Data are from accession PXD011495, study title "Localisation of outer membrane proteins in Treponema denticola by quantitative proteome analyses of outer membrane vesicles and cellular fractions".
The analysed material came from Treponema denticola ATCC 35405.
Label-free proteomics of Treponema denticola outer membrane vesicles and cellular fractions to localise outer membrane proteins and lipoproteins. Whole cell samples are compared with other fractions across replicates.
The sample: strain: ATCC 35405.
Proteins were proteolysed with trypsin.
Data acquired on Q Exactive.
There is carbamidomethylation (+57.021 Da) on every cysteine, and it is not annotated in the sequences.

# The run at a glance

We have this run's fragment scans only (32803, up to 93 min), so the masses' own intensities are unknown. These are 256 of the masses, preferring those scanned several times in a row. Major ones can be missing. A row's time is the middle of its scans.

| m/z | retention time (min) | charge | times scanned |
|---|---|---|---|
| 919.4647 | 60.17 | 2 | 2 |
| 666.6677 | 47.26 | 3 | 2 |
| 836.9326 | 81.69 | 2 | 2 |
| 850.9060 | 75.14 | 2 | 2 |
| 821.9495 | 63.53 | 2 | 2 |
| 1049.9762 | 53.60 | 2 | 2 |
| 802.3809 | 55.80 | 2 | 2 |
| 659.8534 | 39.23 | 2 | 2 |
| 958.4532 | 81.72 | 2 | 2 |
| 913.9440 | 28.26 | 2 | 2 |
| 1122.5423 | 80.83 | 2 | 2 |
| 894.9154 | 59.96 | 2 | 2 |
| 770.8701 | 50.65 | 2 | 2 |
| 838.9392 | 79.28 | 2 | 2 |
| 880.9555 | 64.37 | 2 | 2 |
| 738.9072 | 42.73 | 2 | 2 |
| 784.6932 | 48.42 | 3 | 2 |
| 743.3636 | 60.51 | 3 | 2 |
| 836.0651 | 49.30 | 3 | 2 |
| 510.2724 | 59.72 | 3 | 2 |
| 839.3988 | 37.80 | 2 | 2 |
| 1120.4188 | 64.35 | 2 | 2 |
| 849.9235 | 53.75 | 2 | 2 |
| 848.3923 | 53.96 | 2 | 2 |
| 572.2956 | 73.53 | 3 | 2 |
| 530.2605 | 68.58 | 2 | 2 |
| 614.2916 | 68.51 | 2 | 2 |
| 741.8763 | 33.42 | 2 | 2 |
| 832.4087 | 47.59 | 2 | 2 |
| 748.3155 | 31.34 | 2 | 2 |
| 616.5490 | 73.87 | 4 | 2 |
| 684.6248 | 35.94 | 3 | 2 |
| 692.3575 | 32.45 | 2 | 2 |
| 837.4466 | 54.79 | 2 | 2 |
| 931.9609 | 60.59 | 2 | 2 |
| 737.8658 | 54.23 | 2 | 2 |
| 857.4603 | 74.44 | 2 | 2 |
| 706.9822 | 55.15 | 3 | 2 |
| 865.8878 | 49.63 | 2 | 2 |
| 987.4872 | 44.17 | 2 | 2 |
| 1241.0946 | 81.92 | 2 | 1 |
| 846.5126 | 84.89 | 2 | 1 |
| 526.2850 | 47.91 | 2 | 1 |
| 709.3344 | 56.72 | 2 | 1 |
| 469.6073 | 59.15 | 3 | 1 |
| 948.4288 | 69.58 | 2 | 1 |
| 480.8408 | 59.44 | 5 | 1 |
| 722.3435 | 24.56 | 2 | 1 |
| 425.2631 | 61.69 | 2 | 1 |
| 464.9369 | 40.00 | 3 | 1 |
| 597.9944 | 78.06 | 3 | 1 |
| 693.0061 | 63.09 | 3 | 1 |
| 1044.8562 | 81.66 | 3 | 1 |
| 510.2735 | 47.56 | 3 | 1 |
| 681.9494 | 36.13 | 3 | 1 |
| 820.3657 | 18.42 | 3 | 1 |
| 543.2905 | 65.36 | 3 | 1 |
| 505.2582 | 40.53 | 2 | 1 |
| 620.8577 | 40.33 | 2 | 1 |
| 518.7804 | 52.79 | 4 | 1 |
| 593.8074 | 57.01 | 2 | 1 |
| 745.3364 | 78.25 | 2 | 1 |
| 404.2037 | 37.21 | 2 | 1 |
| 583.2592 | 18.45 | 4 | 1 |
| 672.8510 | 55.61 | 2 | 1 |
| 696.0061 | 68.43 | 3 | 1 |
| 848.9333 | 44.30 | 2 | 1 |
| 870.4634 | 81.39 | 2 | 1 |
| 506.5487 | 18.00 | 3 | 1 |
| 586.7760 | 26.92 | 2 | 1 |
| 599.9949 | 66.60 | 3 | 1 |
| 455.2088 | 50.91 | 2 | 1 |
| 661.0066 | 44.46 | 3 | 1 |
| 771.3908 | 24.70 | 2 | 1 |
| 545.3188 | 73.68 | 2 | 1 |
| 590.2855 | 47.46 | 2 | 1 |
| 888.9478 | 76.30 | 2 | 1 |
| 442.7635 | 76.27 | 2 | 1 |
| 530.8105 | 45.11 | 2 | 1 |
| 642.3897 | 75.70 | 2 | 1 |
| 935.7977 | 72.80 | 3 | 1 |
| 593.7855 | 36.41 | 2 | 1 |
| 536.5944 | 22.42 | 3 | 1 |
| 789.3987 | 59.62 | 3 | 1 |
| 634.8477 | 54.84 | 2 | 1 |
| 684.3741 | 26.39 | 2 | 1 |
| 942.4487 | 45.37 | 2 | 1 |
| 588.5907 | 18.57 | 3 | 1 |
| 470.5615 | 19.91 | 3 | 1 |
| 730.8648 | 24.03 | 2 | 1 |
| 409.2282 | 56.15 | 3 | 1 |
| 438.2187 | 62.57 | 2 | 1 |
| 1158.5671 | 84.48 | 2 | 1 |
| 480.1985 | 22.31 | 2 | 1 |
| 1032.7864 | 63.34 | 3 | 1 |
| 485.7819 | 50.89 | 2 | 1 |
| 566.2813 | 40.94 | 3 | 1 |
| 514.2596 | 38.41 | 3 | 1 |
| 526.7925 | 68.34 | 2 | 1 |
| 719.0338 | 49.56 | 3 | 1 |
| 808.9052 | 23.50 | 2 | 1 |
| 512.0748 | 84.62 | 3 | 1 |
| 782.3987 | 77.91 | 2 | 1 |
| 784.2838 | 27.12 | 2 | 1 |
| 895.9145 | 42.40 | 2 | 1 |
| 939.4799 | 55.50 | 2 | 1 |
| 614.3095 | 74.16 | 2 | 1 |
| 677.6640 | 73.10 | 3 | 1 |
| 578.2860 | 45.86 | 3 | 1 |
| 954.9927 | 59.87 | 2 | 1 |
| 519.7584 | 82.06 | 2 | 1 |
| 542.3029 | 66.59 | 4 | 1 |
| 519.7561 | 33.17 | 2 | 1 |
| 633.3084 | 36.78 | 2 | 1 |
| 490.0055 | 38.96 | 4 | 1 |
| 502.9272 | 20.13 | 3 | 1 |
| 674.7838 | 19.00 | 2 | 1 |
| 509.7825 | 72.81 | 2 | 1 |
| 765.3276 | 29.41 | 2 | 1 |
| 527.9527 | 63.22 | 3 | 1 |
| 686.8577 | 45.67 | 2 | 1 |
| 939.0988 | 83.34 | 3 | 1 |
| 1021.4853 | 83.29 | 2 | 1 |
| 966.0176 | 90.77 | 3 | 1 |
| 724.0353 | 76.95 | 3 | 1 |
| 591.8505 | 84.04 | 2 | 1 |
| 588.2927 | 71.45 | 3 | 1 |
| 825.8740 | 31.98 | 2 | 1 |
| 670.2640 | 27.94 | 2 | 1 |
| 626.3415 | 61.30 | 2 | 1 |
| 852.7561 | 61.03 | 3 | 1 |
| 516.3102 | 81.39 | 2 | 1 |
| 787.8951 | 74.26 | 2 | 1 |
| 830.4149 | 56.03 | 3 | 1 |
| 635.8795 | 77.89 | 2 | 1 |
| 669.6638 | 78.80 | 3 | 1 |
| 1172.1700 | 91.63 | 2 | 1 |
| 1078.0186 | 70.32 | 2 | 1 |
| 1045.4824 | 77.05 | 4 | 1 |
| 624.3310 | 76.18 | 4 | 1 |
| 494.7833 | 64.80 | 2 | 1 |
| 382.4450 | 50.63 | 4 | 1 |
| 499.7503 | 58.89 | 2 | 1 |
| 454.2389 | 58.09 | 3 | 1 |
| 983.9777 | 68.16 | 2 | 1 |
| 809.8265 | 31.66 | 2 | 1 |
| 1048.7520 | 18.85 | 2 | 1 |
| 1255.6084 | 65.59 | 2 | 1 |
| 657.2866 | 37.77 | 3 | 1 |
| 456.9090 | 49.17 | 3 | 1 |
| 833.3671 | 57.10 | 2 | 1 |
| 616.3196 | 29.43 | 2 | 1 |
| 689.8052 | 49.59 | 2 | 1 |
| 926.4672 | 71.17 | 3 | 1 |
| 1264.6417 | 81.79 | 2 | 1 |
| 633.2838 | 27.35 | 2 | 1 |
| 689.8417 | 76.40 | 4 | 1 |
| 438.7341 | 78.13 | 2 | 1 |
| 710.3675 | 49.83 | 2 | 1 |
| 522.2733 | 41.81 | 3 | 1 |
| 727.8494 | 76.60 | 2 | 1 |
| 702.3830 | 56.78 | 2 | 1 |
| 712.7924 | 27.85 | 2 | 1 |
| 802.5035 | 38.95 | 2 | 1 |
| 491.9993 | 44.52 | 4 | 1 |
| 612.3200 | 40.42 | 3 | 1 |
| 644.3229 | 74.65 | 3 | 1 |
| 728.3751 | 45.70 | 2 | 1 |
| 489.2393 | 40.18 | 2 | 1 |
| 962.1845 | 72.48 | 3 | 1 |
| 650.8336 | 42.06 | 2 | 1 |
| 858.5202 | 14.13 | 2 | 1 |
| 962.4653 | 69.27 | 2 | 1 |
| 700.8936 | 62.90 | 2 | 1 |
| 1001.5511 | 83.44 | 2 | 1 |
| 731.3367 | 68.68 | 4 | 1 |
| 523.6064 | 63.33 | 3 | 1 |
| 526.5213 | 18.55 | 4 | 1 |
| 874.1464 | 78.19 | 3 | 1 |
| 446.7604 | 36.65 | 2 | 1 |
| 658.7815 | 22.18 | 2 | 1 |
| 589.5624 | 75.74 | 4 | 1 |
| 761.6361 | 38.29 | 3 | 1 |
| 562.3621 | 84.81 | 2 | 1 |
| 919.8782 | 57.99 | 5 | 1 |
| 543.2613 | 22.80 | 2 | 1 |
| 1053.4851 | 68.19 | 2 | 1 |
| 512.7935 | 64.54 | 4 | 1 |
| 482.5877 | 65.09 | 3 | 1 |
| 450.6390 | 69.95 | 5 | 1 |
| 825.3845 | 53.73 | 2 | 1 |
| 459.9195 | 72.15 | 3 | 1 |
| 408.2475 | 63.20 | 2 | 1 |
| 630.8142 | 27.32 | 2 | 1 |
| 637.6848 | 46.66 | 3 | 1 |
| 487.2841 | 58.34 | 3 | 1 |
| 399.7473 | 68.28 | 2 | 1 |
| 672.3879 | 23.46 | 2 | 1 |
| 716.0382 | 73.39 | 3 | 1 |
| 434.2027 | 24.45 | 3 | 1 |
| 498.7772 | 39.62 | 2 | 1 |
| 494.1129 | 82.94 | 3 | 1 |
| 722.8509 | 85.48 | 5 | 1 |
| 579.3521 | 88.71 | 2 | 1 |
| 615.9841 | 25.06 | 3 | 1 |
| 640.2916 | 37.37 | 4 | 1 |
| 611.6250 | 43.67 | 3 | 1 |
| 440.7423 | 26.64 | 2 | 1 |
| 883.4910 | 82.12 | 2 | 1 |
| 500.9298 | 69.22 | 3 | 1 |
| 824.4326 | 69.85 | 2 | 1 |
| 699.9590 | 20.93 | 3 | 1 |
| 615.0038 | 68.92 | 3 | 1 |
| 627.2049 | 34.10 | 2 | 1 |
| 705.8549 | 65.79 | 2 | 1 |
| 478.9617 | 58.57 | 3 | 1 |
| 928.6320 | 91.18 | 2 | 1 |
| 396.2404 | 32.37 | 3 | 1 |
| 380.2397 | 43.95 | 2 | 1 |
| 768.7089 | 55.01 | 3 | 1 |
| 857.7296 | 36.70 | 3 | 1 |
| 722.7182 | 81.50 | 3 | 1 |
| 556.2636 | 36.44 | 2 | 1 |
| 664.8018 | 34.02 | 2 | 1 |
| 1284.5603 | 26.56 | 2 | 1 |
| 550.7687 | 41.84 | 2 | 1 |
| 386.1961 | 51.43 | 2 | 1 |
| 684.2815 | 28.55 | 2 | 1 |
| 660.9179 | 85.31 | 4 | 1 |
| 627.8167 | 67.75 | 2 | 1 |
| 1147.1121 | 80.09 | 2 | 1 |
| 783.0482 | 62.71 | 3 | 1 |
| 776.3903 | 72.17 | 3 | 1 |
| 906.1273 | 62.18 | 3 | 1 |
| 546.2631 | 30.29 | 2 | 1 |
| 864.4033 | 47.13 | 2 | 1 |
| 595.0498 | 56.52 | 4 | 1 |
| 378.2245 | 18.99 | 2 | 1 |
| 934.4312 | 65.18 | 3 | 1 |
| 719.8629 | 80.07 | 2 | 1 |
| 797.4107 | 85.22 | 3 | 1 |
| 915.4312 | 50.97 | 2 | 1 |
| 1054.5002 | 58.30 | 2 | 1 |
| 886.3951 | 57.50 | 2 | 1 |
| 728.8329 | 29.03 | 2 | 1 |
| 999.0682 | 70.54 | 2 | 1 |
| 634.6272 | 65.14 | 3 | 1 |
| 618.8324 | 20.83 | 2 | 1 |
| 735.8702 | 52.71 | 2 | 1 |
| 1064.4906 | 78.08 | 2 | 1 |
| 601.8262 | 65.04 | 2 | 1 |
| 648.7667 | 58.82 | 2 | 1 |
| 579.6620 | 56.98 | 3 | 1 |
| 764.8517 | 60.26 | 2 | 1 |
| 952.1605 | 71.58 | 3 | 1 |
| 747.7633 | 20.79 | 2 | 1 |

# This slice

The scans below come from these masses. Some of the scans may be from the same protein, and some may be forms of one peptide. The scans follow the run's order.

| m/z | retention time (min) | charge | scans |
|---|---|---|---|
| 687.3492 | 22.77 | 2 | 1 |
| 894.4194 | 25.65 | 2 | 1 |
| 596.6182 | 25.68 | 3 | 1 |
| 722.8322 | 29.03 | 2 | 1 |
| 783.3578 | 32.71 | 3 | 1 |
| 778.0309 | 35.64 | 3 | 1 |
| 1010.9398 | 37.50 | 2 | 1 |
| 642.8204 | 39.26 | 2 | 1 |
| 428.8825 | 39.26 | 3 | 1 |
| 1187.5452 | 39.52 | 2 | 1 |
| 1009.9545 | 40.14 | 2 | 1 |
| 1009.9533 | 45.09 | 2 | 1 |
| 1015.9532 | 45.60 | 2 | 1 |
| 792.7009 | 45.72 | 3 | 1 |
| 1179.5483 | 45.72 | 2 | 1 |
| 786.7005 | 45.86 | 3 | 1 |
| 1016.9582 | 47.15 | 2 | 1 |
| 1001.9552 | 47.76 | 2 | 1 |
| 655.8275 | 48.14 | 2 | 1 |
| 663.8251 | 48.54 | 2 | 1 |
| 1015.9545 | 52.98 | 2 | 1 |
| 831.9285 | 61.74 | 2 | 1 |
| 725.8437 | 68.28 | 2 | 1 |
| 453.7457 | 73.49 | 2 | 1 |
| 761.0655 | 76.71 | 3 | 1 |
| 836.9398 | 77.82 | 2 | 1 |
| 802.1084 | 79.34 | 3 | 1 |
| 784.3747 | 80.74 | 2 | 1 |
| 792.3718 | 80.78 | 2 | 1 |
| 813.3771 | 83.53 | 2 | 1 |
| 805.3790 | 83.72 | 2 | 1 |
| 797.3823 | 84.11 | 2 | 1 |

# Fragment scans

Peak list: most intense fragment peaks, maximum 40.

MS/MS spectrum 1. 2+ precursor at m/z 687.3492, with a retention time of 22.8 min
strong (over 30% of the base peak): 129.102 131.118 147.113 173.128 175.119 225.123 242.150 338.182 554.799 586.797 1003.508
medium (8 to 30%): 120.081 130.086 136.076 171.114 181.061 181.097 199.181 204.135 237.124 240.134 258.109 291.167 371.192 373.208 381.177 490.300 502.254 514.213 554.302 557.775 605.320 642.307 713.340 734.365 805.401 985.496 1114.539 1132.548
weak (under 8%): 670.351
Peak identities:
129.10  y(1)-H2O
130.09  y(1)-NH3
147.11  y(1)
204.14  y(2)
225.12  b(2)-NH3
242.15  b(2)
258.11  QE internal
291.17  y(3)
371.19  b(3)
490.30  y(5)
502.25  y(10)²⁺
514.21  PTAED internal
557.78  y(11)-H2O²⁺
605.32  y(6)
642.31  PTAEDK internal
734.37  y(7)
805.40  y(8)
985.50  y(10)-H2O
1003.51  y(10)
1114.54  y(11)-H2O
1132.55  y(11)
Rank 1: LQEPTAEDKASGK [99%]
Source protein: Flagellar filament outer layer protein (flaA, Q73M00)

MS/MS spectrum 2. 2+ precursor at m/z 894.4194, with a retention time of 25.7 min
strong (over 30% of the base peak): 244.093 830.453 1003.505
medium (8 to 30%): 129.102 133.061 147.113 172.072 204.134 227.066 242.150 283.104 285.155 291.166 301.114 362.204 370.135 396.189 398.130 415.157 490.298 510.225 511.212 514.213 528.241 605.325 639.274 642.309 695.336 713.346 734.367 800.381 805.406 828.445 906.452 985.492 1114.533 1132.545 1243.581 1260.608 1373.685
Compared with scan 1, the neutral mass is about 414.14 Da heavier. Recurring here: that scan's y(2), y(3), y(5), y(6), y(7), y(8), y(10) and y(11).
Peak identities:
129.10  y(1)-H2O
147.11  y(1)
172.07  GN internal
204.13  y(2)
227.07  b(2)-NH3
242.15  LQ internal
244.09  b(2)
283.10  b(3)-H2O
285.16  GNL internal
291.17  y(3)
301.11  b(3)
362.20  y(4)
398.13  b(4)-NH3
415.16  b(4)
490.30  y(5)
510.23  b(5)-H2O
511.21  b(5)-NH3
514.21  PTAED internal
528.24  b(5)
605.33  y(6)
639.27  b(6)-NH3
642.31  PTAEDK internal
734.37  y(7)
805.41  y(8)
906.45  y(9)
985.49  y(10)-H2O
1003.51  y(10)
1114.53  y(11)-H2O
1132.55  y(11)
1243.58  y(12)-NH3
1260.61  y(12)
1373.69  y(13)
Rank 1: DQGNLQEPTAEDKASGK [90%]
Source protein: Flagellar filament outer layer protein (flaA, Q73M00)

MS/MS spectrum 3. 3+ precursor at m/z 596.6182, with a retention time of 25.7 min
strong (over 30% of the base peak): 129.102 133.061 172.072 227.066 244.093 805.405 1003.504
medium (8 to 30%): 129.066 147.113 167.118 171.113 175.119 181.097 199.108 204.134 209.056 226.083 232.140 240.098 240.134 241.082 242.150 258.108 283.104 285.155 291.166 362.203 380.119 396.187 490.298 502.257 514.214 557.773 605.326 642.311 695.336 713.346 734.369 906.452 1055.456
The same neutral mass as scan 2, at another charge and at about the same time. Shared peaks include that scan's y(3), y(4), y(5), y(6), y(7), y(8), y(9) and y(10).
Peak identities:
129.10  y(1)-H2O
147.11  y(1)
171.11  PT-CO internal
172.07  GN internal
181.10  PT-H2O internal
199.11  PT internal
204.13  y(2)
226.08  b(2)-H2O
227.07  b(2)-NH3
240.10  QE-H2O internal
242.15  LQ internal
244.09  b(2)
258.11  QE internal
283.10  b(3)-H2O
285.16  GNL internal
291.17  y(3)
362.20  y(4)
490.30  y(5)
502.26  y(10)²⁺
514.21  PTAED internal
557.77  y(11)-H2O²⁺
605.33  y(6)
642.31  PTAEDK internal
734.37  y(7)
805.41  y(8)
906.45  y(9)
1003.50  y(10)
Rank 1: DQGNLQEPTAEDKASGK [99%]
Source protein: Flagellar filament outer layer protein (flaA, Q73M00)

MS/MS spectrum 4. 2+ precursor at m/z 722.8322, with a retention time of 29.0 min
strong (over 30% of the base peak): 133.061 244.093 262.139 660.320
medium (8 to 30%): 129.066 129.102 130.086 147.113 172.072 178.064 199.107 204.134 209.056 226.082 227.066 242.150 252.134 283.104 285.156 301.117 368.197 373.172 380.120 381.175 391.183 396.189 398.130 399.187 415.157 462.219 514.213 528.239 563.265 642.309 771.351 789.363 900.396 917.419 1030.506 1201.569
Against scan 2, this peptide measures about 343.17 Da lighter. Shared peaks include that scan's b(2), b(3), b(4), b(5) and y(1). Shifted by that mass: that scan's y(7) to 391.18 (y(3) here), y(9) to 563.27 (y(5) here), y(10) to 660.32 (y(6) here), y(11) to 789.36 (y(7) here), y(12) to 917.42 (y(8) here).
Peak identities:
129.10  y(1)-H2O
130.09  y(1)-NH3
147.11  y(1)
172.07  GN internal
199.11  PT internal
226.08  b(2)-H2O
227.07  b(2)-NH3
242.15  LQ internal
244.09  b(2)
262.14  y(2)
283.10  b(3)-H2O
285.16  GNL internal
301.12  b(3)
373.17  y(3)-H2O
391.18  y(3)
398.13  b(4)-NH3
399.19  EPTA internal
415.16  b(4)
462.22  y(4)
514.21  PTAED internal
528.24  b(5)
563.27  y(5)
642.31  y(6)-H2O
660.32  y(6)
771.35  y(7)-H2O
789.36  y(7)
900.40  y(8)-NH3
917.42  y(8)
1030.51  y(9)
1201.57  y(11)
Rank 1: DQGNLQEPTAEDK [99%]
Source protein: Flagellar filament outer layer protein (flaA, Q73M00)

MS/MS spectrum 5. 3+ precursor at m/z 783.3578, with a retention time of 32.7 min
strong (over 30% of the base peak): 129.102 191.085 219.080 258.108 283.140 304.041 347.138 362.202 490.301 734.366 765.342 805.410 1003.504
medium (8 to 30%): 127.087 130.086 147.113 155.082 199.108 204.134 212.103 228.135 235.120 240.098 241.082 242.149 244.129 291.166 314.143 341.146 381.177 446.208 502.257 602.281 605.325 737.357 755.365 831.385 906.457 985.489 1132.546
Against scan 3, the neutral mass is about 560.22 Da heavier. Recurring here: that scan's y(4), y(5), y(6), y(7), y(8), y(9), y(10) and y(10)²⁺.
Peak identities:
129.10  y(1)-H2O
130.09  y(1)-NH3
147.11  y(1)
155.08  b(2)-CH4SO
191.09  a(2)
199.11  PT internal
204.13  y(2)
219.08  b(2)
228.14  QV internal
240.10  QE-H2O internal
242.15  LQ internal
244.13  DK internal
258.11  QE internal
283.14  b(3)-CH4SO
291.17  y(3)
347.14  b(3)
362.20  y(4)
446.21  b(4)
490.30  y(5)
502.26  y(10)²⁺
605.33  y(6)
734.37  y(7)
805.41  y(8)
906.46  y(9)
985.49  y(10)-H2O
1003.50  y(10)
1132.55  y(11)
Rank 1: M[+15.9949]AQVDDQGNLQEPTAEDKASGK [99%]
Source protein: Flagellar filament outer layer protein (flaA, Q73M00)

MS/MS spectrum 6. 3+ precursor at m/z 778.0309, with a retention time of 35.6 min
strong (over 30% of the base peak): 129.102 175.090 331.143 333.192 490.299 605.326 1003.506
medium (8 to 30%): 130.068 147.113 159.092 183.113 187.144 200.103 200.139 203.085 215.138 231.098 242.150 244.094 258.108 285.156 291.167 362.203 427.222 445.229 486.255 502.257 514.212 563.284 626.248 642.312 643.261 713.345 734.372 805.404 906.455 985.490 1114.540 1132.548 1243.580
Relative to scan 5, this peptide measures about 15.98 Da lighter. Recurring here: that scan's y(5), y(6), y(7), y(8), y(9), y(10), y(10)²⁺ and y(11).
Peak identities:
129.10  y(1)-H2O
147.11  y(1)
175.09  a(2)
200.10  AQ internal
200.14  KA internal
203.09  b(2)
242.15  LQ internal
244.09  DQ internal
258.11  QE internal
285.16  GNL internal
291.17  y(3)
331.14  b(3)
362.20  y(4)
490.30  y(5)
502.26  y(10)²⁺
514.21  PTAED internal
605.33  y(6)
642.31  PTAEDK internal
734.37  y(7)
805.40  y(8)
906.46  y(9)
985.49  y(10)-H2O
1003.51  y(10)
1114.54  y(11)-H2O
1132.55  y(11)
1243.58  y(12)-NH3
Rank 1: MAQVDDQGNLQEPTAEDKASGK [99%]
Source protein: Flagellar filament outer layer protein (flaA, Q73M00)

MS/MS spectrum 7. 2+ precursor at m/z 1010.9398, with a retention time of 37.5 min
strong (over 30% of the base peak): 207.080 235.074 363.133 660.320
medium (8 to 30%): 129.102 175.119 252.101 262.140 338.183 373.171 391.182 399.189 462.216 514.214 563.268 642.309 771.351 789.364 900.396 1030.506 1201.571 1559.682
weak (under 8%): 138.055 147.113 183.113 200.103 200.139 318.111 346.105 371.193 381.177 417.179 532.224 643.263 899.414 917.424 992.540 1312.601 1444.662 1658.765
Against scan 4, the neutral mass is about 576.22 Da heavier. The peaks in common include scan 4's y(3), y(4), y(5), y(6), y(7), y(8), y(9) and y(11).
Peak identities:
129.10  y(1)-H2O
147.11  y(1)
200.10  AQ internal
207.08  a(2)
235.07  b(2)
262.14  y(2)
346.11  b(3)-NH3
363.13  b(3)
371.19  LQE internal
373.17  y(3)-H2O
391.18  y(3)
399.19  EPTA internal
462.22  y(4)
514.21  PTAED internal
563.27  y(5)
642.31  y(6)-H2O
660.32  y(6)
771.35  y(7)-H2O
789.36  y(7)
899.41  y(8)-H2O
900.40  y(8)-NH3
917.42  y(8)
1030.51  y(9)
1201.57  y(11)
1312.60  y(12)-NH3
1444.66  y(13)
1559.68  b(14)
1658.77  y(15)
Rank 1: M[+31.9898]AQVDDQGNLQEPTAEDK [85%]
Source protein: Flagellar filament outer layer protein (flaA, Q73M00)

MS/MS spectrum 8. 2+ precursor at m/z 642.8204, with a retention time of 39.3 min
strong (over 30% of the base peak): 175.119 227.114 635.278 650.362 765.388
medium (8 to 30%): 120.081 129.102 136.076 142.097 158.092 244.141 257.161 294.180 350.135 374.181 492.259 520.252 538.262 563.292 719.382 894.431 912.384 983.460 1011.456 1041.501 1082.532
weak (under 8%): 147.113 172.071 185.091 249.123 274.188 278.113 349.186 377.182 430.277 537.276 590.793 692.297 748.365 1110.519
Peak identities:
120.08  imm(F)
136.08  imm(Y)
158.09  y(1)-NH3
175.12  y(1)
227.11  b(2)-NH3
244.14  b(2)
257.16  y(2)-NH3
274.19  y(2)
278.11  GYG internal
374.18  b(3)-NH3
377.18  GYGV internal
430.28  y(4)
492.26  a(4)
520.25  b(4)
590.79  y(10)-NH3²⁺
635.28  b(5)
650.36  y(6)
692.30  b(6)
748.37  y(7)-NH3
765.39  y(7)
894.43  y(8)
912.38  b(8)
983.46  a(9)
1011.46  b(9)
1041.50  y(9)
1082.53  a(10)
1110.52  b(10)
Rank 1: SRFEDGYGVVR [99%]
Source protein: Flagellar filament outer layer protein (flaA, Q73M00)

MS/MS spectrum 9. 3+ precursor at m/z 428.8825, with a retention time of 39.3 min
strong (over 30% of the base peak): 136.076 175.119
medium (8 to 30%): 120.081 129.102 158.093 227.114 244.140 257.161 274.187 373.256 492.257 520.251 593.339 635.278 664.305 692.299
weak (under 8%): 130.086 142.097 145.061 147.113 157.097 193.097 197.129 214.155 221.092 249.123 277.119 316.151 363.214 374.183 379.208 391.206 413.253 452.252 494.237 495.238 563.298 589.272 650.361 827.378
The same neutral mass as scan 8, at another charge and at about the same time. The peaks in common include that scan's b(2), b(4), b(5), b(6), y(1), y(2) and y(6).
Peak identities:
120.08  imm(F)
129.10  GV-CO internal
136.08  imm(Y)
157.10  GV internal
158.09  y(1)-NH3
175.12  y(1)
193.10  GY-CO internal
221.09  GY internal
227.11  b(2)-NH3
244.14  b(2)
249.12  FE-CO internal
257.16  y(2)-NH3
274.19  y(2)
277.12  FE internal
363.21  a(3)
373.26  y(3)
374.18  b(3)-NH3
391.21  b(3)
413.25  y(4)-NH3
492.26  a(4)
520.25  b(4)
593.34  y(5)
635.28  b(5)
650.36  y(6)
664.31  a(6)
692.30  b(6)
Rank 1: SRFEDGYGVVR [99%]
Source protein: Flagellar filament outer layer protein (flaA, Q73M00)

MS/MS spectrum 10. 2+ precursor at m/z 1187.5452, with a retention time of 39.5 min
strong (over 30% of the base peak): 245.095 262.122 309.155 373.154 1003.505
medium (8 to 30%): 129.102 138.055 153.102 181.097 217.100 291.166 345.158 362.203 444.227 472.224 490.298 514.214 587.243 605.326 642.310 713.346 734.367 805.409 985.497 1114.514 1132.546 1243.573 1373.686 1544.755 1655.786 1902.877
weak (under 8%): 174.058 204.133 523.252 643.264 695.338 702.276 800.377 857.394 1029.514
Compared with scan 6, the neutral mass is about 42.00 Da heavier. Shared peaks include scan 6's y(3), y(4), y(5), y(6), y(7), y(8), y(10) and y(11). Shifted by that mass: scan 6's b(2) to 245.10, b(3) to 373.15.
Peak identities:
129.10  y(1)-H2O
174.06  b(1)
204.13  y(2)
217.10  a(2)
245.10  b(2)
291.17  y(3)
345.16  a(3)
362.20  y(4)
373.15  b(3)
444.23  a(4)
472.22  b(4)
490.30  y(5)
514.21  PTAED internal
605.33  y(6)
642.31  PTAEDK internal
702.28  b(6)
734.37  y(7)
805.41  y(8)
985.50  y(10)-H2O
1003.51  y(10)
1132.55  y(11)
1243.57  y(12)-NH3
1373.69  y(13)
1544.76  y(15)
1655.79  y(16)-NH3
1902.88  y(18)
Rank 1: [+42.0106]-MAQVDDQGNLQEPTAEDKASGK [90%]
Source protein: Flagellar filament outer layer protein (flaA, Q73M00)

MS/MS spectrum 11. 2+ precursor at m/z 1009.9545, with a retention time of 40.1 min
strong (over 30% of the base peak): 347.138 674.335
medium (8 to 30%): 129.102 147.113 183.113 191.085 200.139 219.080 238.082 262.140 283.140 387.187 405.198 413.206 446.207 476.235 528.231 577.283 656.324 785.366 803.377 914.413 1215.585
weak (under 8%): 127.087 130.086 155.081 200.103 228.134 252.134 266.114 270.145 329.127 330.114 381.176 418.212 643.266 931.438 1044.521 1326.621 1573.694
Compared with scan 5, this peptide measures about 329.16 Da lighter. Shared peaks include that scan's b(2), b(3), b(4) and y(1). Shifted by that mass: that scan's y(10) to 674.34 (y(6) here), y(11) to 803.38 (y(7) here).
Peak identities:
129.10  y(1)-H2O
130.09  y(1)-NH3
147.11  y(1)
155.08  b(2)-CH4SO
191.09  a(2)
200.10  AQ internal
200.14  QV-CO internal
219.08  b(2)
228.13  QV internal
252.13  PTA-H2O internal
262.14  y(2)
270.15  PTA internal
283.14  b(3)-CH4SO
329.13  b(3)-H2O
330.11  b(3)-NH3
347.14  b(3)
387.19  y(3)-H2O
405.20  y(3)
413.21  PTAE[+14.0157] internal
418.21  a(4)
446.21  b(4)
476.24  y(4)
528.23  PTAE[+14.0157]D internal
577.28  y(5)
656.32  y(6)-H2O
674.34  y(6)
785.37  y(7)-H2O
803.38  y(7)
914.41  y(8)-NH3
931.44  y(8)
1044.52  y(9)
1215.59  y(11)
1326.62  y(12)-NH3
1573.69  y(14)
Rank 1: M[+15.9949]AQVDDQGNLQEPTAE[+14.0157]DK [90%]
Source protein: Flagellar filament outer layer protein (flaA, Q73M00)

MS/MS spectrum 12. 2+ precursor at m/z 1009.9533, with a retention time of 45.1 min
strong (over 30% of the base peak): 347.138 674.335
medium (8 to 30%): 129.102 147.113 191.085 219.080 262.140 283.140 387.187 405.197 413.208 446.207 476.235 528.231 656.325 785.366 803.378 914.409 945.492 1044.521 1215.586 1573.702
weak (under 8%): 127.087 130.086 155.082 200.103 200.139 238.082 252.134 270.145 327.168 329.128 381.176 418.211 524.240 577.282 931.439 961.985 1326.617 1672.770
The same precursor as scan 11, but 5 min later. Shared peaks include scan 11's y(4), y(5), y(6), y(7), y(8), y(9), y(11) and y(14).
Peak identities:
129.10  y(1)-H2O
130.09  y(1)-NH3
147.11  y(1)
155.08  b(2)-CH4SO
191.09  a(2)
200.10  AQ internal
219.08  b(2)
252.13  PTA-H2O internal
262.14  y(2)
270.15  PTA internal
283.14  b(3)-CH4SO
329.13  b(3)-H2O
347.14  b(3)
387.19  y(3)-H2O
405.20  y(3)
418.21  a(4)
446.21  b(4)
476.24  y(4)
528.23  PTAE[+14.0157]D internal
577.28  y(5)
656.33  y(6)-H2O
674.34  y(6)
785.37  y(7)-H2O
803.38  y(7)
914.41  y(8)-NH3
931.44  y(8)
1044.52  y(9)
1215.59  y(11)
1326.62  y(12)-NH3
1573.70  y(14)
1672.77  y(15)
Rank 1: M[+15.9949]AQVDDQGNLQEPTAE[+14.0157]DK [90%]
Source protein: Flagellar filament outer layer protein (flaA, Q73M00)

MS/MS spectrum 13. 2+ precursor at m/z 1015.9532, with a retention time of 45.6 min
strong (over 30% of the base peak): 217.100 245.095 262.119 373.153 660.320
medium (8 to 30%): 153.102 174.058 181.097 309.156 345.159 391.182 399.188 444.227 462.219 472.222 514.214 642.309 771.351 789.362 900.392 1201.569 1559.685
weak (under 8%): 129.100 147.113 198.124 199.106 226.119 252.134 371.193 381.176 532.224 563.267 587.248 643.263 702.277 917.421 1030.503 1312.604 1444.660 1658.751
Compared with scan 10, this peptide measures about 343.18 Da lighter. The peaks in common include scan 10's b(1), b(2), b(3), b(4) and b(6). Moved by the same mass: scan 10's y(5) to 147.11 (y(1) here), y(7) to 391.18 (y(3) here), y(8) to 462.22 (y(4) here), y(10) to 660.32 (y(6) here), y(11) to 789.36 (y(7) here).
Peak identities:
147.11  y(1)
174.06  b(1)
181.10  PT-H2O internal
199.11  PT internal
217.10  a(2)
245.10  b(2)
345.16  a(3)
371.19  LQE internal
373.15  b(3)
391.18  y(3)
399.19  EPTA internal
444.23  a(4)
462.22  y(4)
472.22  b(4)
514.21  PTAED internal
563.27  y(5)
587.25  b(5)
642.31  y(6)-H2O
660.32  y(6)
702.28  b(6)
771.35  y(7)-H2O
789.36  y(7)
900.39  y(8)-NH3
917.42  y(8)
1030.50  y(9)
1201.57  y(11)
1312.60  y(12)-NH3
1444.66  y(13)
1559.69  y(14)
1658.75  y(15)
Rank 1: [+42.0106]-MAQVDDQGNLQEPTAEDK [90%]
Source protein: Flagellar filament outer layer protein (flaA, Q73M00)

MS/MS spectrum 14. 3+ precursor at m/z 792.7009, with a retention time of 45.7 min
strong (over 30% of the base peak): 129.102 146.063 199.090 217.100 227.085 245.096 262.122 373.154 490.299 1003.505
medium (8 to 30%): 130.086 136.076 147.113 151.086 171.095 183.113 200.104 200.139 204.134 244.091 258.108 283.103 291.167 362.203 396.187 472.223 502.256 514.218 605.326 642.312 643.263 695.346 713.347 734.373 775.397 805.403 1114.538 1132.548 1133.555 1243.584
Peak identities: -
Rank 1: unidentified

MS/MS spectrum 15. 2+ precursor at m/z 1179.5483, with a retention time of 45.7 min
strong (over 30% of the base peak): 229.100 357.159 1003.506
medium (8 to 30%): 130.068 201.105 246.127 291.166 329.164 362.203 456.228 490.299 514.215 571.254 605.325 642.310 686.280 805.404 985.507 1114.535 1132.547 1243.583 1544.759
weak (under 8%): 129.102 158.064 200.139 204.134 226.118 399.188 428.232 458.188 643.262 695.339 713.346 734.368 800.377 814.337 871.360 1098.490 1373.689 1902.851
Against scan 6, the neutral mass is about 26.01 Da heavier. Recurring here: scan 6's y(3), y(4), y(5), y(6), y(7), y(8), y(10) and y(11). Shifted by that mass: scan 6's b(2) to 229.10, b(3) to 357.16.
Peak identities:
129.10  y(1)-H2O
130.07  a(1)
158.06  b(1)
200.14  KA internal
201.11  a(2)
204.13  y(2)
229.10  b(2)
291.17  y(3)
329.16  a(3)
357.16  b(3)
362.20  y(4)
399.19  EPTA internal
428.23  a(4)
456.23  b(4)
458.19  QVDD internal
490.30  y(5)
514.22  PTAED internal
571.25  b(5)
605.33  y(6)
642.31  PTAEDK internal
686.28  b(6)
734.37  y(7)
805.40  y(8)
814.34  b(7)
871.36  b(8)
1003.51  y(10)
1098.49  b(10)
1114.54  y(11)-H2O
1132.55  y(11)
1243.58  y(12)-NH3
1373.69  y(13)
1544.76  y(15)
1902.85  y(18)
Rank 1: [+26.0157]-MAQVDDQGNLQEPTAEDKASGK [90%]
Source protein: Flagellar filament outer layer protein (flaA, Q73M00)

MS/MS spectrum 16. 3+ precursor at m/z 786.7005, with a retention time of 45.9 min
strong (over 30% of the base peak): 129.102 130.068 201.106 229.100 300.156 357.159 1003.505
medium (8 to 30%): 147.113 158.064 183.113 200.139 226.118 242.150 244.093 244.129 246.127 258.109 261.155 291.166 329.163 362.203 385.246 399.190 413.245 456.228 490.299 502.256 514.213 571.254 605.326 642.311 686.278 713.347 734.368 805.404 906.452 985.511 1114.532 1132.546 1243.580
Same neutral mass as scan 15, in a different charge state and at about the same time. Shared peaks include that scan's y(3), y(4), y(5), y(6), y(7), y(8), y(10) and y(11).
Peak identities:
129.10  y(1)-H2O
130.07  a(1)
147.11  y(1)
158.06  b(1)
200.14  KA internal
201.11  a(2)
229.10  b(2)
242.15  LQ internal
244.09  DQ internal
244.13  DK internal
258.11  QE internal
291.17  y(3)
329.16  a(3)
357.16  b(3)
362.20  y(4)
399.19  EPTA internal
456.23  b(4)
490.30  y(5)
502.26  y(10)²⁺
514.21  PTAED internal
571.25  b(5)
605.33  y(6)
642.31  PTAEDK internal
686.28  b(6)
734.37  y(7)
805.40  y(8)
906.45  y(9)
1003.51  y(10)
1114.53  y(11)-H2O
1132.55  y(11)
1243.58  y(12)-NH3
Rank 1: [+26.0157]-MAQVDDQGNLQEPTAEDKASGK [90%]
Source protein: Flagellar filament outer layer protein (flaA, Q73M00)

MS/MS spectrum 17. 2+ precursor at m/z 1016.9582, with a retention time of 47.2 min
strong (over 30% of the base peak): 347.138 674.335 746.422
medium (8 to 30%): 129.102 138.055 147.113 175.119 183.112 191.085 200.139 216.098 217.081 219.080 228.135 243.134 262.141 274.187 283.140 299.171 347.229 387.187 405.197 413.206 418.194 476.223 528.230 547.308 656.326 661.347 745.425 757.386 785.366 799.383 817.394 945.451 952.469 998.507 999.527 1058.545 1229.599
Against scan 11, this peptide measures about 14.01 Da heavier. Shared peaks include that scan's b(2), b(3), y(1), y(2), y(3) and y(6). Moved by the same mass: scan 11's y(7) to 817.39, y(8) to 945.45, y(9) to 1058.55, y(11) to 1229.60.
Peak identities:
129.10  y(1)-H2O
147.11  y(1)
191.09  a(2)
200.14  QV-CO internal
219.08  b(2)
228.14  QV internal
262.14  y(2)
283.14  b(3)-CH4SO
299.17  AQV internal
347.14  b(3)
387.19  y(3)-H2O
405.20  y(3)
528.23  PTAE[+14.0157]D internal
656.33  y(6)-H2O
674.34  y(6)
799.38  y(7)-H2O
817.39  y(7)
945.45  y(8)
1058.55  y(9)
1229.60  y(11)
Rank 1: M[+15.9949]AQVDDQGNLQE[+14.0157]PTAE[+14.0157]DK [90%]
Source protein: Flagellar filament outer layer protein (flaA, Q73M00)

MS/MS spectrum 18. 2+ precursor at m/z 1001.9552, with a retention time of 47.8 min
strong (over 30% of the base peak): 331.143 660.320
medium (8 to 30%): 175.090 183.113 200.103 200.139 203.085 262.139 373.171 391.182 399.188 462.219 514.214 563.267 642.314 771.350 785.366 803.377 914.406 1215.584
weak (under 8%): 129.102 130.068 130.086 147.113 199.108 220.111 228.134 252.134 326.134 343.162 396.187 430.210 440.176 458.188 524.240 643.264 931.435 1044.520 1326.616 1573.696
Against scan 12, this peptide measures about 16.00 Da lighter. Shared peaks include that scan's y(1), y(2), y(7), y(8), y(9), y(11) and y(14). Moved by the same mass: that scan's b(2) to 203.09, b(3) to 331.14, b(4) to 430.21.
Peak identities:
129.10  y(1)-H2O
130.09  y(1)-NH3
147.11  y(1)
175.09  a(2)
199.11  PT internal
200.10  AQ internal
200.14  QV-CO internal
203.09  b(2)
228.13  QV internal
262.14  y(2)
331.14  b(3)
343.16  QVD internal
373.17  y(3)-H2O
391.18  y(3)
399.19  PTAE internal
430.21  b(4)
458.19  QVDD internal
462.22  y(4)
514.21  PTAED internal
563.27  y(5)
642.31  y(6)-H2O
660.32  y(6)
785.37  y(7)-H2O
803.38  y(7)
914.41  y(8)-NH3
931.44  y(8)
1044.52  y(9)
1215.58  y(11)
1326.62  y(12)-NH3
1573.70  y(14)
Rank 1: MAQVDDQGNLQE[+14.0157]PTAEDK [90%]
Source protein: Flagellar filament outer layer protein (flaA, Q73M00)

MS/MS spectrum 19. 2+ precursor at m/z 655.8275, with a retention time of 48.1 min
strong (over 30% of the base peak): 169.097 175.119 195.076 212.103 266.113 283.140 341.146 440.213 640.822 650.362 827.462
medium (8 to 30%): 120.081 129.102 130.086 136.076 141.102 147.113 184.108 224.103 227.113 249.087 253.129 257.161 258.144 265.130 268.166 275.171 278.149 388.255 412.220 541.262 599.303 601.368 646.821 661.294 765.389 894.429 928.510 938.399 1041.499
Relative to scan 8, the neutral mass is about 26.01 Da heavier. The peaks in common include scan 8's y(1), y(6), y(7), y(8) and y(9). Moved by the same mass: that scan's b(5) to 661.29, b(8) to 938.40.
Peak identities:
120.08  imm(F)
136.08  imm(Y)
175.12  y(1)
253.13  b(2)-NH3
257.16  y(2)-NH3
599.30  y(10)²⁺
646.82  precursor-H2O²⁺
650.36  y(6)
661.29  b(5)
765.39  y(7)
894.43  y(8)
938.40  b(8)
1041.50  y(9)
Rank 1: [+26.0157]-SRFEDGYGVVR [80%]
Source protein: Flagellar filament outer layer protein (flaA, Q73M00), if the peptide is right

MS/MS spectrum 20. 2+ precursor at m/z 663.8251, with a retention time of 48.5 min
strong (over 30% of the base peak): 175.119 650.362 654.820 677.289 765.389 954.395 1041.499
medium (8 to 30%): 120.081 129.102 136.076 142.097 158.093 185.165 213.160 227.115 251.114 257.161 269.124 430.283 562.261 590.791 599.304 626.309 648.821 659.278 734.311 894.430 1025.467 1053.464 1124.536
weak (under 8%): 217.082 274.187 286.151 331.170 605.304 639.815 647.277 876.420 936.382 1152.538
Against scan 8, this peptide measures about 42.01 Da heavier. Recurring here: that scan's y(1), y(2), y(6), y(7), y(8) and y(9). Shifted by that mass: scan 8's b(2) to 286.15, b(4) to 562.26, b(5) to 677.29, b(6) to 734.31, b(8) to 954.40.
Peak identities:
120.08  imm(F)
136.08  imm(Y)
158.09  y(1)-NH3
175.12  y(1)
257.16  y(2)-NH3
269.12  b(2)-NH3
274.19  y(2)
286.15  b(2)
562.26  b(4)
590.79  y(10)-NH3²⁺
599.30  y(10)²⁺
650.36  y(6)
654.82  precursor-H2O²⁺
659.28  b(5)-H2O
677.29  b(5)
734.31  b(6)
765.39  y(7)
876.42  y(8)-H2O
894.43  y(8)
936.38  b(8)-H2O
954.40  b(8)
1025.47  a(9)
1041.50  y(9)
1053.46  b(9)
1124.54  a(10)
1152.54  b(10)
Rank 1: [+42.0106]-SRFEDGYGVVR [90%]
Source protein: Flagellar filament outer layer protein (flaA, Q73M00)

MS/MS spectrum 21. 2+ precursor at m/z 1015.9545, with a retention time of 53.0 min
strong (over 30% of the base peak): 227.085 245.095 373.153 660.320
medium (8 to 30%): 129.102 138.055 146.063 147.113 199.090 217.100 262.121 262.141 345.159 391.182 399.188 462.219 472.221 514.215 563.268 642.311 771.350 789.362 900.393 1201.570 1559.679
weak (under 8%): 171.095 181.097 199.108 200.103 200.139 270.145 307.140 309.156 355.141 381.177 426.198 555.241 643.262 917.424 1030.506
The same precursor as scan 13, but 7 min later. Shared peaks include scan 13's y(4), y(5), y(6), y(7), y(8), y(9), y(11) and y(14).
Peak identities:
129.10  y(1)-H2O
146.06  a(1)
147.11  y(1)
181.10  PT-H2O internal
199.11  PT internal
200.10  AQ internal
217.10  a(2)
227.09  b(2)-H2O
245.10  b(2)
262.14  y(2)
270.15  PTA internal
345.16  a(3)
355.14  b(3)-H2O
373.15  b(3)
391.18  y(3)
399.19  EPTA internal
462.22  y(4)
472.22  b(4)
514.22  PTAED internal
563.27  y(5)
642.31  y(6)-H2O
660.32  y(6)
771.35  y(7)-H2O
789.36  y(7)
900.39  y(8)-NH3
917.42  y(8)
1030.51  y(9)
1201.57  y(11)
1559.68  y(14)
Rank 1: [+42.0106]-MAQVDDQGNLQEPTAEDK [90%]
Source protein: Flagellar filament outer layer protein (flaA, Q73M00)

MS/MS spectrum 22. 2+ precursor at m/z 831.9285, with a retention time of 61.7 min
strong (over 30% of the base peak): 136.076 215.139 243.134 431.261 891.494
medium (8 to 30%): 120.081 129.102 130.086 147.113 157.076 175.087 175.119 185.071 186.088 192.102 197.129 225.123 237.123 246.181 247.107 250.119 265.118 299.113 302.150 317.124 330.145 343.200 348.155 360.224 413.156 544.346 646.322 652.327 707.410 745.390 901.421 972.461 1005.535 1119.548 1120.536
Peak identities:
129.10  y(1)-H2O
130.09  y(1)-NH3
136.08  imm(Y)
147.11  y(1)
186.09  AN internal
215.14  a(2)
225.12  b(2)-H2O
243.13  b(2)
246.18  y(2)
302.15  VW[+15.9949] internal
317.12  W[+15.9949]N internal
330.15  PSY-H2O internal
343.20  y(3)-NH3
348.16  PSY internal
360.22  y(3)
431.26  y(4)
544.35  y(5)
646.32  PSYIAN internal
652.33  y(11)-H2O²⁺
707.41  y(6)
891.49  y(8)
1005.54  y(9)
Rank 1: ELVW[+15.9949]NNPSYIANVK [70%]
Source protein: Flagellar filament outer layer protein (flaA, Q73M00), if the peptide is right

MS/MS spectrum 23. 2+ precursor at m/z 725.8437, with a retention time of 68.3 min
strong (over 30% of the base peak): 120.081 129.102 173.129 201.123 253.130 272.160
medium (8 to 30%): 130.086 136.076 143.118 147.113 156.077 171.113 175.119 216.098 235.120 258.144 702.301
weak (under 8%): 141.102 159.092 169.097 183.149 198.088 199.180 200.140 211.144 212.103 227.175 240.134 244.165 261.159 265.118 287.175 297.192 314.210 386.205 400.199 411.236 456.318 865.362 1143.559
Peak identities:
120.08  imm(F)
136.08  imm(Y)
143.12  AV-CO internal
156.08  y(1)
171.11  AV internal
173.13  a(2)
198.09  NT-H2O internal
201.12  b(2)
216.10  NT internal
235.12  y(2)-H2O
244.17  a(3)
253.13  y(2)
265.12  TY internal
272.16  b(3)
386.21  AVNT internal
400.20  y(3)
702.30  y(6)
865.36  y(7)
Rank 1: SIAVNTYGMNFPH [99%]
Source protein: Flagellar filament outer layer protein (flaA, Q73M00)

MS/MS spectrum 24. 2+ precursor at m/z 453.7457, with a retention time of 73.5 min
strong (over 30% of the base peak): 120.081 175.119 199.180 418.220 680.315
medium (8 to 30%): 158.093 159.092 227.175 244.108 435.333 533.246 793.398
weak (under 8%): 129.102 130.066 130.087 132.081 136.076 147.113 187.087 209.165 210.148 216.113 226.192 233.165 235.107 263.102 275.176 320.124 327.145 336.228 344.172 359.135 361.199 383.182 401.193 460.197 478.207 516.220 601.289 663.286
Peak identities:
120.08  imm(F)
158.09  y(1)-NH3
159.09  imm(W)
175.12  y(1)
199.18  a(2)
209.17  b(2)-H2O
216.11  GW-CO internal
227.18  b(2)
235.11  FD-CO internal
244.11  GW internal
263.10  FD internal
320.12  FDG internal
344.17  y(2)-NH3
359.14  DGW internal
361.20  y(2)
401.19  y(3)-NH3
418.22  y(3)
516.22  y(4)-NH3
533.25  y(4)
663.29  y(5)-NH3
680.32  y(5)
793.40  y(6)
Rank 1: LLFDGWR [99%]
Source protein: Flagellar filament outer layer protein (flaA, Q73M00)

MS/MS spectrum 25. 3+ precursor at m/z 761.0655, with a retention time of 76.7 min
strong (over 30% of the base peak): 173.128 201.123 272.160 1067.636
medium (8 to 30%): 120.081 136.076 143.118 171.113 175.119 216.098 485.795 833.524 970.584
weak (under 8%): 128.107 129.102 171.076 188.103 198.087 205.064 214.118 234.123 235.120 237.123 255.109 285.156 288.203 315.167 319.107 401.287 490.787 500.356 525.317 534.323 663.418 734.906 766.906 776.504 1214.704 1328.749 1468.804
Peak identities:
120.08  imm(F)
136.08  imm(Y)
143.12  AV-CO internal
171.11  AV internal
173.13  a(2)
175.12  y(1)
188.10  NT-CO internal
198.09  NT-H2O internal
201.12  b(2)
205.06  GM[+15.9949] internal
214.12  VN internal
216.10  NT internal
235.12  PH internal
272.16  b(3)
285.16  AVN internal
288.20  y(2)
315.17  VNT internal
319.11  GM[+15.9949]N internal
401.29  y(3)
485.80  y(8)²⁺
500.36  y(4)
534.32  y(9)²⁺
663.42  y(5)
734.91  y(13)-CH4SO²⁺
766.91  y(13)²⁺
776.50  y(6)
833.52  y(7)
970.58  y(8)
1067.64  y(9)
1214.70  y(10)
1328.75  y(11)
1468.80  y(13)-CH4SO
Rank 1: SIAVNTYGM[+15.9949]NFPHGLYVLLR [99%]
Source protein: Flagellar filament outer layer protein (flaA, Q73M00)

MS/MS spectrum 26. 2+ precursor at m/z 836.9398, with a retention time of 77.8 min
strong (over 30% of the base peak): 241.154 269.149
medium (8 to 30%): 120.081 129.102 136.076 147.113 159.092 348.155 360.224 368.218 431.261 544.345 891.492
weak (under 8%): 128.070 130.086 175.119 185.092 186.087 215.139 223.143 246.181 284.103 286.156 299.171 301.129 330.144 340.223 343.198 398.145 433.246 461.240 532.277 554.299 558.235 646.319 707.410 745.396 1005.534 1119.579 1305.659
Peak identities:
128.07  a(1)
129.10  y(1)-H2O
130.09  y(1)-NH3
136.08  imm(Y)
147.11  y(1)
159.09  imm(W)
185.09  PS internal
186.09  AN internal
241.15  a(2)
246.18  y(2)
269.15  b(2)
286.16  VW internal
299.17  IAN internal
301.13  WN internal
330.14  PSY-H2O internal
340.22  a(3)
343.20  y(3)-NH3
348.16  PSY internal
360.22  y(3)
368.22  b(3)
431.26  y(4)
461.24  PSYI internal
532.28  PSYIA internal
544.35  y(5)
554.30  b(4)
646.32  PSYIAN internal
707.41  y(6)
891.49  y(8)
1005.53  y(9)
1119.58  y(10)
1305.66  y(11)
Rank 1: [+26.0157]-ELVWNNPSYIANVK [90%]
Source protein: Flagellar filament outer layer protein (flaA, Q73M00)

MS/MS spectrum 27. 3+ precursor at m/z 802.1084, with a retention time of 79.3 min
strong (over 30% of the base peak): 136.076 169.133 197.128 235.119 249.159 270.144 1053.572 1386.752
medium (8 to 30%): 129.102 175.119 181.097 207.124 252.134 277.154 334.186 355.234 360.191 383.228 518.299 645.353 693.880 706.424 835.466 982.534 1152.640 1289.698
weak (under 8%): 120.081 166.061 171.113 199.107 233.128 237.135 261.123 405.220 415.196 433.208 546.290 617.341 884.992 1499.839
Peak identities:
120.08  imm(F)
136.08  imm(Y)
169.13  PV-CO internal
171.11  VA internal
175.12  y(1)
181.10  PT-H2O internal
197.13  PV internal
199.11  PT internal
207.12  PH-CO internal
233.13  YP-CO internal
235.12  PH internal
237.14  HV internal
249.16  a(2)
252.13  PTA-H2O internal
261.12  YP internal
270.14  PTA internal
277.15  b(2)
334.19  PHV internal
360.19  YPV internal
383.23  PTAL internal
433.21  YPTA internal
617.34  PTALPH internal
645.35  y(11)²⁺
693.88  y(12)²⁺
706.42  y(6)
835.47  y(7)
884.99  y(16)²⁺
982.53  y(8)
1053.57  y(9)
1152.64  y(10)
1289.70  y(11)
1386.75  y(12)
1499.84  y(13)
Rank 1: LYPVYPTALPHVAFEGFLITR [99%]
Source protein: Flagellar filament outer layer protein (flaA, Q73M00)

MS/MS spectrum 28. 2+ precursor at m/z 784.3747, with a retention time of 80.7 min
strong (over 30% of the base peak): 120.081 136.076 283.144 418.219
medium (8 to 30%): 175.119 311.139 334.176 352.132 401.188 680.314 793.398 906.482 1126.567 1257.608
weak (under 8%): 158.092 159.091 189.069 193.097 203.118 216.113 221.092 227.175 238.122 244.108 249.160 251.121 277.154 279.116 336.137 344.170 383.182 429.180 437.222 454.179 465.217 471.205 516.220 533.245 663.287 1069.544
Relative to scan 24, this peptide measures about 661.26 Da heavier. Shared peaks include that scan's y(1), y(3), y(4), y(5) and y(6).
Peak identities:
120.08  imm(F)
136.08  imm(Y)
158.09  y(1)-NH3
159.09  imm(W)
175.12  y(1)
189.07  MG internal
193.10  GY-CO internal
216.11  GW-CO internal
221.09  GY internal
227.18  LL internal
244.11  GW internal
249.16  YL-CO internal
251.12  FM-CO internal
277.15  YL internal
279.12  FM internal
283.14  a(2)
311.14  b(2)
334.18  GYL internal
336.14  FMG internal
344.17  y(2)-NH3
352.13  MGY internal
401.19  y(3)-NH3
418.22  y(3)
465.22  MGYL internal
516.22  y(4)-NH3
533.25  y(4)
663.29  y(5)-NH3
680.31  y(5)
793.40  y(6)
906.48  y(7)
1069.54  y(8)
1126.57  y(9)
1257.61  y(10)
Rank 1: YFMGYLLFDGWR [99%]
Source protein: Flagellar filament outer layer protein (flaA, Q73M00)

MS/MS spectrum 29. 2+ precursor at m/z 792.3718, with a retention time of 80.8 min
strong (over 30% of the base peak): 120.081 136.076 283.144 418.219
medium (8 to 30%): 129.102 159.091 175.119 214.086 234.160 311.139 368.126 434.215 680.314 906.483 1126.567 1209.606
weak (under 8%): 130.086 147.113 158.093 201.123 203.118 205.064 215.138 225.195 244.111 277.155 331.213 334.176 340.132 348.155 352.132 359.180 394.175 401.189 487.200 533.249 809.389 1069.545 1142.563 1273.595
Against scan 28, this peptide measures about 15.99 Da heavier. Recurring here: scan 28's b(2), y(1), y(3), y(4), y(5), y(7), y(8) and y(9). Shifted by that mass: scan 28's y(10) to 1273.60.
Peak identities:
120.08  imm(F)
136.08  imm(Y)
158.09  y(1)-NH3
159.09  imm(W)
175.12  y(1)
205.06  M[+15.9949]G internal
277.16  YL internal
283.14  a(2)
311.14  b(2)
334.18  GYL internal
352.13  FM[+15.9949]G internal
368.13  M[+15.9949]GY internal
394.18  b(3)-CH4SO
401.19  y(3)-NH3
418.22  y(3)
533.25  y(4)
680.31  y(5)
906.48  y(7)
1069.55  y(8)
1126.57  y(9)
1209.61  y(10)-CH4SO
1273.60  y(10)
Rank 1: YFM[+15.9949]GYLLFDGWR [99%]
Source protein: Flagellar filament outer layer protein (flaA, Q73M00)

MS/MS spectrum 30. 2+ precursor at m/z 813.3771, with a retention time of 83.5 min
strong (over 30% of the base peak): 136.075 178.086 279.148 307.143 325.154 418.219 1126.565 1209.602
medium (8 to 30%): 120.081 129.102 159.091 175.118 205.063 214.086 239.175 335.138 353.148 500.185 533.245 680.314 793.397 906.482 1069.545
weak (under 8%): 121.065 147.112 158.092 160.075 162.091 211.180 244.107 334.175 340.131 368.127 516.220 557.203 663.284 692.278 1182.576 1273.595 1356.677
Against scan 29, the neutral mass is about 42.01 Da heavier. Recurring here: that scan's y(1), y(3), y(4), y(5), y(7), y(8), y(9) and y(10). Shifted by that mass: that scan's b(2) to 353.15.
Peak identities:
120.08  imm(F)
136.08  imm(Y)
158.09  y(1)-NH3
159.09  imm(W)
175.12  y(1)
178.09  a(1)
205.06  M[+15.9949]G internal
244.11  GW internal
325.15  a(2)
334.18  GYL internal
335.14  b(2)-H2O
353.15  b(2)
368.13  M[+15.9949]GY internal
418.22  y(3)
500.19  b(3)
516.22  y(4)-NH3
533.25  y(4)
557.20  b(4)
663.28  y(5)-NH3
680.31  y(5)
793.40  y(6)
906.48  y(7)
1069.55  y(8)
1126.57  y(9)
1209.60  y(10)-CH4SO
1273.60  y(10)
1356.68  y(11)-CH4SO
Rank 1: [+42.0106]-YFM[+15.9949]GYLLFDGWR [85%]
Source protein: Flagellar filament outer layer protein (flaA, Q73M00)

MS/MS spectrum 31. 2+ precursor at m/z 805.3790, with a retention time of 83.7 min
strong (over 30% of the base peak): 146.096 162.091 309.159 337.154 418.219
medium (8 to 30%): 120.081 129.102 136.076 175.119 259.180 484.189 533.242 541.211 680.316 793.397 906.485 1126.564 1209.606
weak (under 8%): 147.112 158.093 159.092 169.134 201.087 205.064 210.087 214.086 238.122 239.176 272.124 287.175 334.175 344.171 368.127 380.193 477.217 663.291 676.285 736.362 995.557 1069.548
Compared with scan 29, the neutral mass is about 26.01 Da heavier. Recurring here: scan 29's y(1), y(3), y(4), y(5), y(7), y(8) and y(9). Moved by the same mass: scan 29's b(2) to 337.15.
Peak identities:
120.08  imm(F)
136.08  imm(Y)
158.09  y(1)-NH3
159.09  imm(W)
162.09  a(1)
175.12  y(1)
205.06  M[+15.9949]G internal
309.16  a(2)
334.18  GYL internal
337.15  b(2)
344.17  y(2)-NH3
368.13  M[+15.9949]GY internal
418.22  y(3)
484.19  b(3)
533.24  y(4)
541.21  b(4)
663.29  y(5)-NH3
680.32  y(5)
793.40  y(6)
906.49  y(7)
1069.55  y(8)
1126.56  y(9)
1209.61  y(10)-CH4SO
Rank 1: [+26.0157]-YFM[+15.9949]GYLLFDGWR [90%]
Source protein: Flagellar filament outer layer protein (flaA, Q73M00)

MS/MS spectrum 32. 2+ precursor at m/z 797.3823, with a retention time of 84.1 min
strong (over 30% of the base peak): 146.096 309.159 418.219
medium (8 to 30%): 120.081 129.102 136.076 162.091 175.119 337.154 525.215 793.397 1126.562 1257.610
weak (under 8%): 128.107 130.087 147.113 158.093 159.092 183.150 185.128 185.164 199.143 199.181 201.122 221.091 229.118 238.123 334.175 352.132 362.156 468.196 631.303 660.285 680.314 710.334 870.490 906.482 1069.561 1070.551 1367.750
Compared with scan 31, the neutral mass is about 15.99 Da lighter. The peaks in common include scan 31's b(2), y(1), y(3), y(5), y(6), y(7) and y(9). Shifted by that mass: that scan's b(3) to 468.20, b(4) to 525.22.
Peak identities:
120.08  imm(F)
136.08  imm(Y)
158.09  y(1)-NH3
159.09  imm(W)
162.09  a(1)
175.12  y(1)
221.09  GY internal
309.16  a(2)
334.18  GYL internal
337.15  b(2)
352.13  MGY internal
418.22  y(3)
468.20  b(3)
525.22  b(4)
680.31  y(5)
793.40  y(6)
906.48  y(7)
1126.56  y(9)
1257.61  y(10)
Rank 1: [+26.0157]-YFMGYLLFDGWR [85%]
Source protein: Flagellar filament outer layer protein (flaA, Q73M00)

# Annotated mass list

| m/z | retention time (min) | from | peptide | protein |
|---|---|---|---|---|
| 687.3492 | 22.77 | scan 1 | LQEPTAEDKASGK | flaA |
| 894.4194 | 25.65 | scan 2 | DQGNLQEPTAEDKASGK | flaA |
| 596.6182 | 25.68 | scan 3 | DQGNLQEPTAEDKASGK | flaA |
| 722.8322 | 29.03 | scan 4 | DQGNLQEPTAEDK | flaA |
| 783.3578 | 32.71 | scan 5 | M[+15.9949]AQVDDQGNLQEPTAEDKASGK | flaA |
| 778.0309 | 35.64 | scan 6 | MAQVDDQGNLQEPTAEDKASGK | flaA |
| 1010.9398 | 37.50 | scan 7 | M[+31.9898]AQVDDQGNLQEPTAEDK | flaA |
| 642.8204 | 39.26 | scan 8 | SRFEDGYGVVR | flaA |
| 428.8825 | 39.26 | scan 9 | SRFEDGYGVVR | flaA |
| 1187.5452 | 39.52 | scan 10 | [+42.0106]-MAQVDDQGNLQEPTAEDKASGK | flaA |
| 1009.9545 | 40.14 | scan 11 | M[+15.9949]AQVDDQGNLQEPTAE[+14.0157]DK | flaA |
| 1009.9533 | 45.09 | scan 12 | M[+15.9949]AQVDDQGNLQEPTAE[+14.0157]DK | flaA |
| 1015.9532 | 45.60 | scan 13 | [+42.0106]-MAQVDDQGNLQEPTAEDK | flaA |
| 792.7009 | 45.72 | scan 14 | unlabelled | - |
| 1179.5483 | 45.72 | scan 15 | [+26.0157]-MAQVDDQGNLQEPTAEDKASGK | flaA |
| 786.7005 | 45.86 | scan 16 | [+26.0157]-MAQVDDQGNLQEPTAEDKASGK | flaA |
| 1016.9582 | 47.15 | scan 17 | M[+15.9949]AQVDDQGNLQE[+14.0157]PTAE[+14.0157]DK | flaA |
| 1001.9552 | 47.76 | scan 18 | MAQVDDQGNLQE[+14.0157]PTAEDK | flaA |
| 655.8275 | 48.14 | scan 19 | [+26.0157]-SRFEDGYGVVR (uncertain) | flaA, if the peptide is right |
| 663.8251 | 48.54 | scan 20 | [+42.0106]-SRFEDGYGVVR | flaA |
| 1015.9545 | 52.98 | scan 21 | [+42.0106]-MAQVDDQGNLQEPTAEDK | flaA |
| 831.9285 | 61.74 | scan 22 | ELVW[+15.9949]NNPSYIANVK (uncertain) | flaA, if the peptide is right |
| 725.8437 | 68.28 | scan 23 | SIAVNTYGMNFPH | flaA |
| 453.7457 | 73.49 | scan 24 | LLFDGWR | flaA |
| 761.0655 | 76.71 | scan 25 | SIAVNTYGM[+15.9949]NFPHGLYVLLR | flaA |
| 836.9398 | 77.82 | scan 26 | [+26.0157]-ELVWNNPSYIANVK | flaA |
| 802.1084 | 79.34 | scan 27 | LYPVYPTALPHVAFEGFLITR | flaA |
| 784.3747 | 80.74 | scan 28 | YFMGYLLFDGWR | flaA |
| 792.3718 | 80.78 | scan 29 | YFM[+15.9949]GYLLFDGWR | flaA |
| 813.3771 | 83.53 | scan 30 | [+42.0106]-YFM[+15.9949]GYLLFDGWR | flaA |
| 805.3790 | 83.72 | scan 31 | [+26.0157]-YFM[+15.9949]GYLLFDGWR | flaA |
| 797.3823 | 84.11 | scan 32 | [+26.0157]-YFMGYLLFDGWR | flaA |

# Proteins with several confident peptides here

- Scans 1, 2, 3, 4, 5, 6, 7, 8, 9, 10, 11, 12, 13, 15, 16, 17, 18, 20, 21, 23, 24, 25, 26, 27, 28, 29, 30, 31 and 32: 12 peptides of Flagellar filament outer layer protein (flaA, Q73M00). These scans cover residues 145-177, 184-203, 212-237 and 243-263 of its 349 residues. Scans 19 and 22 may belong here too.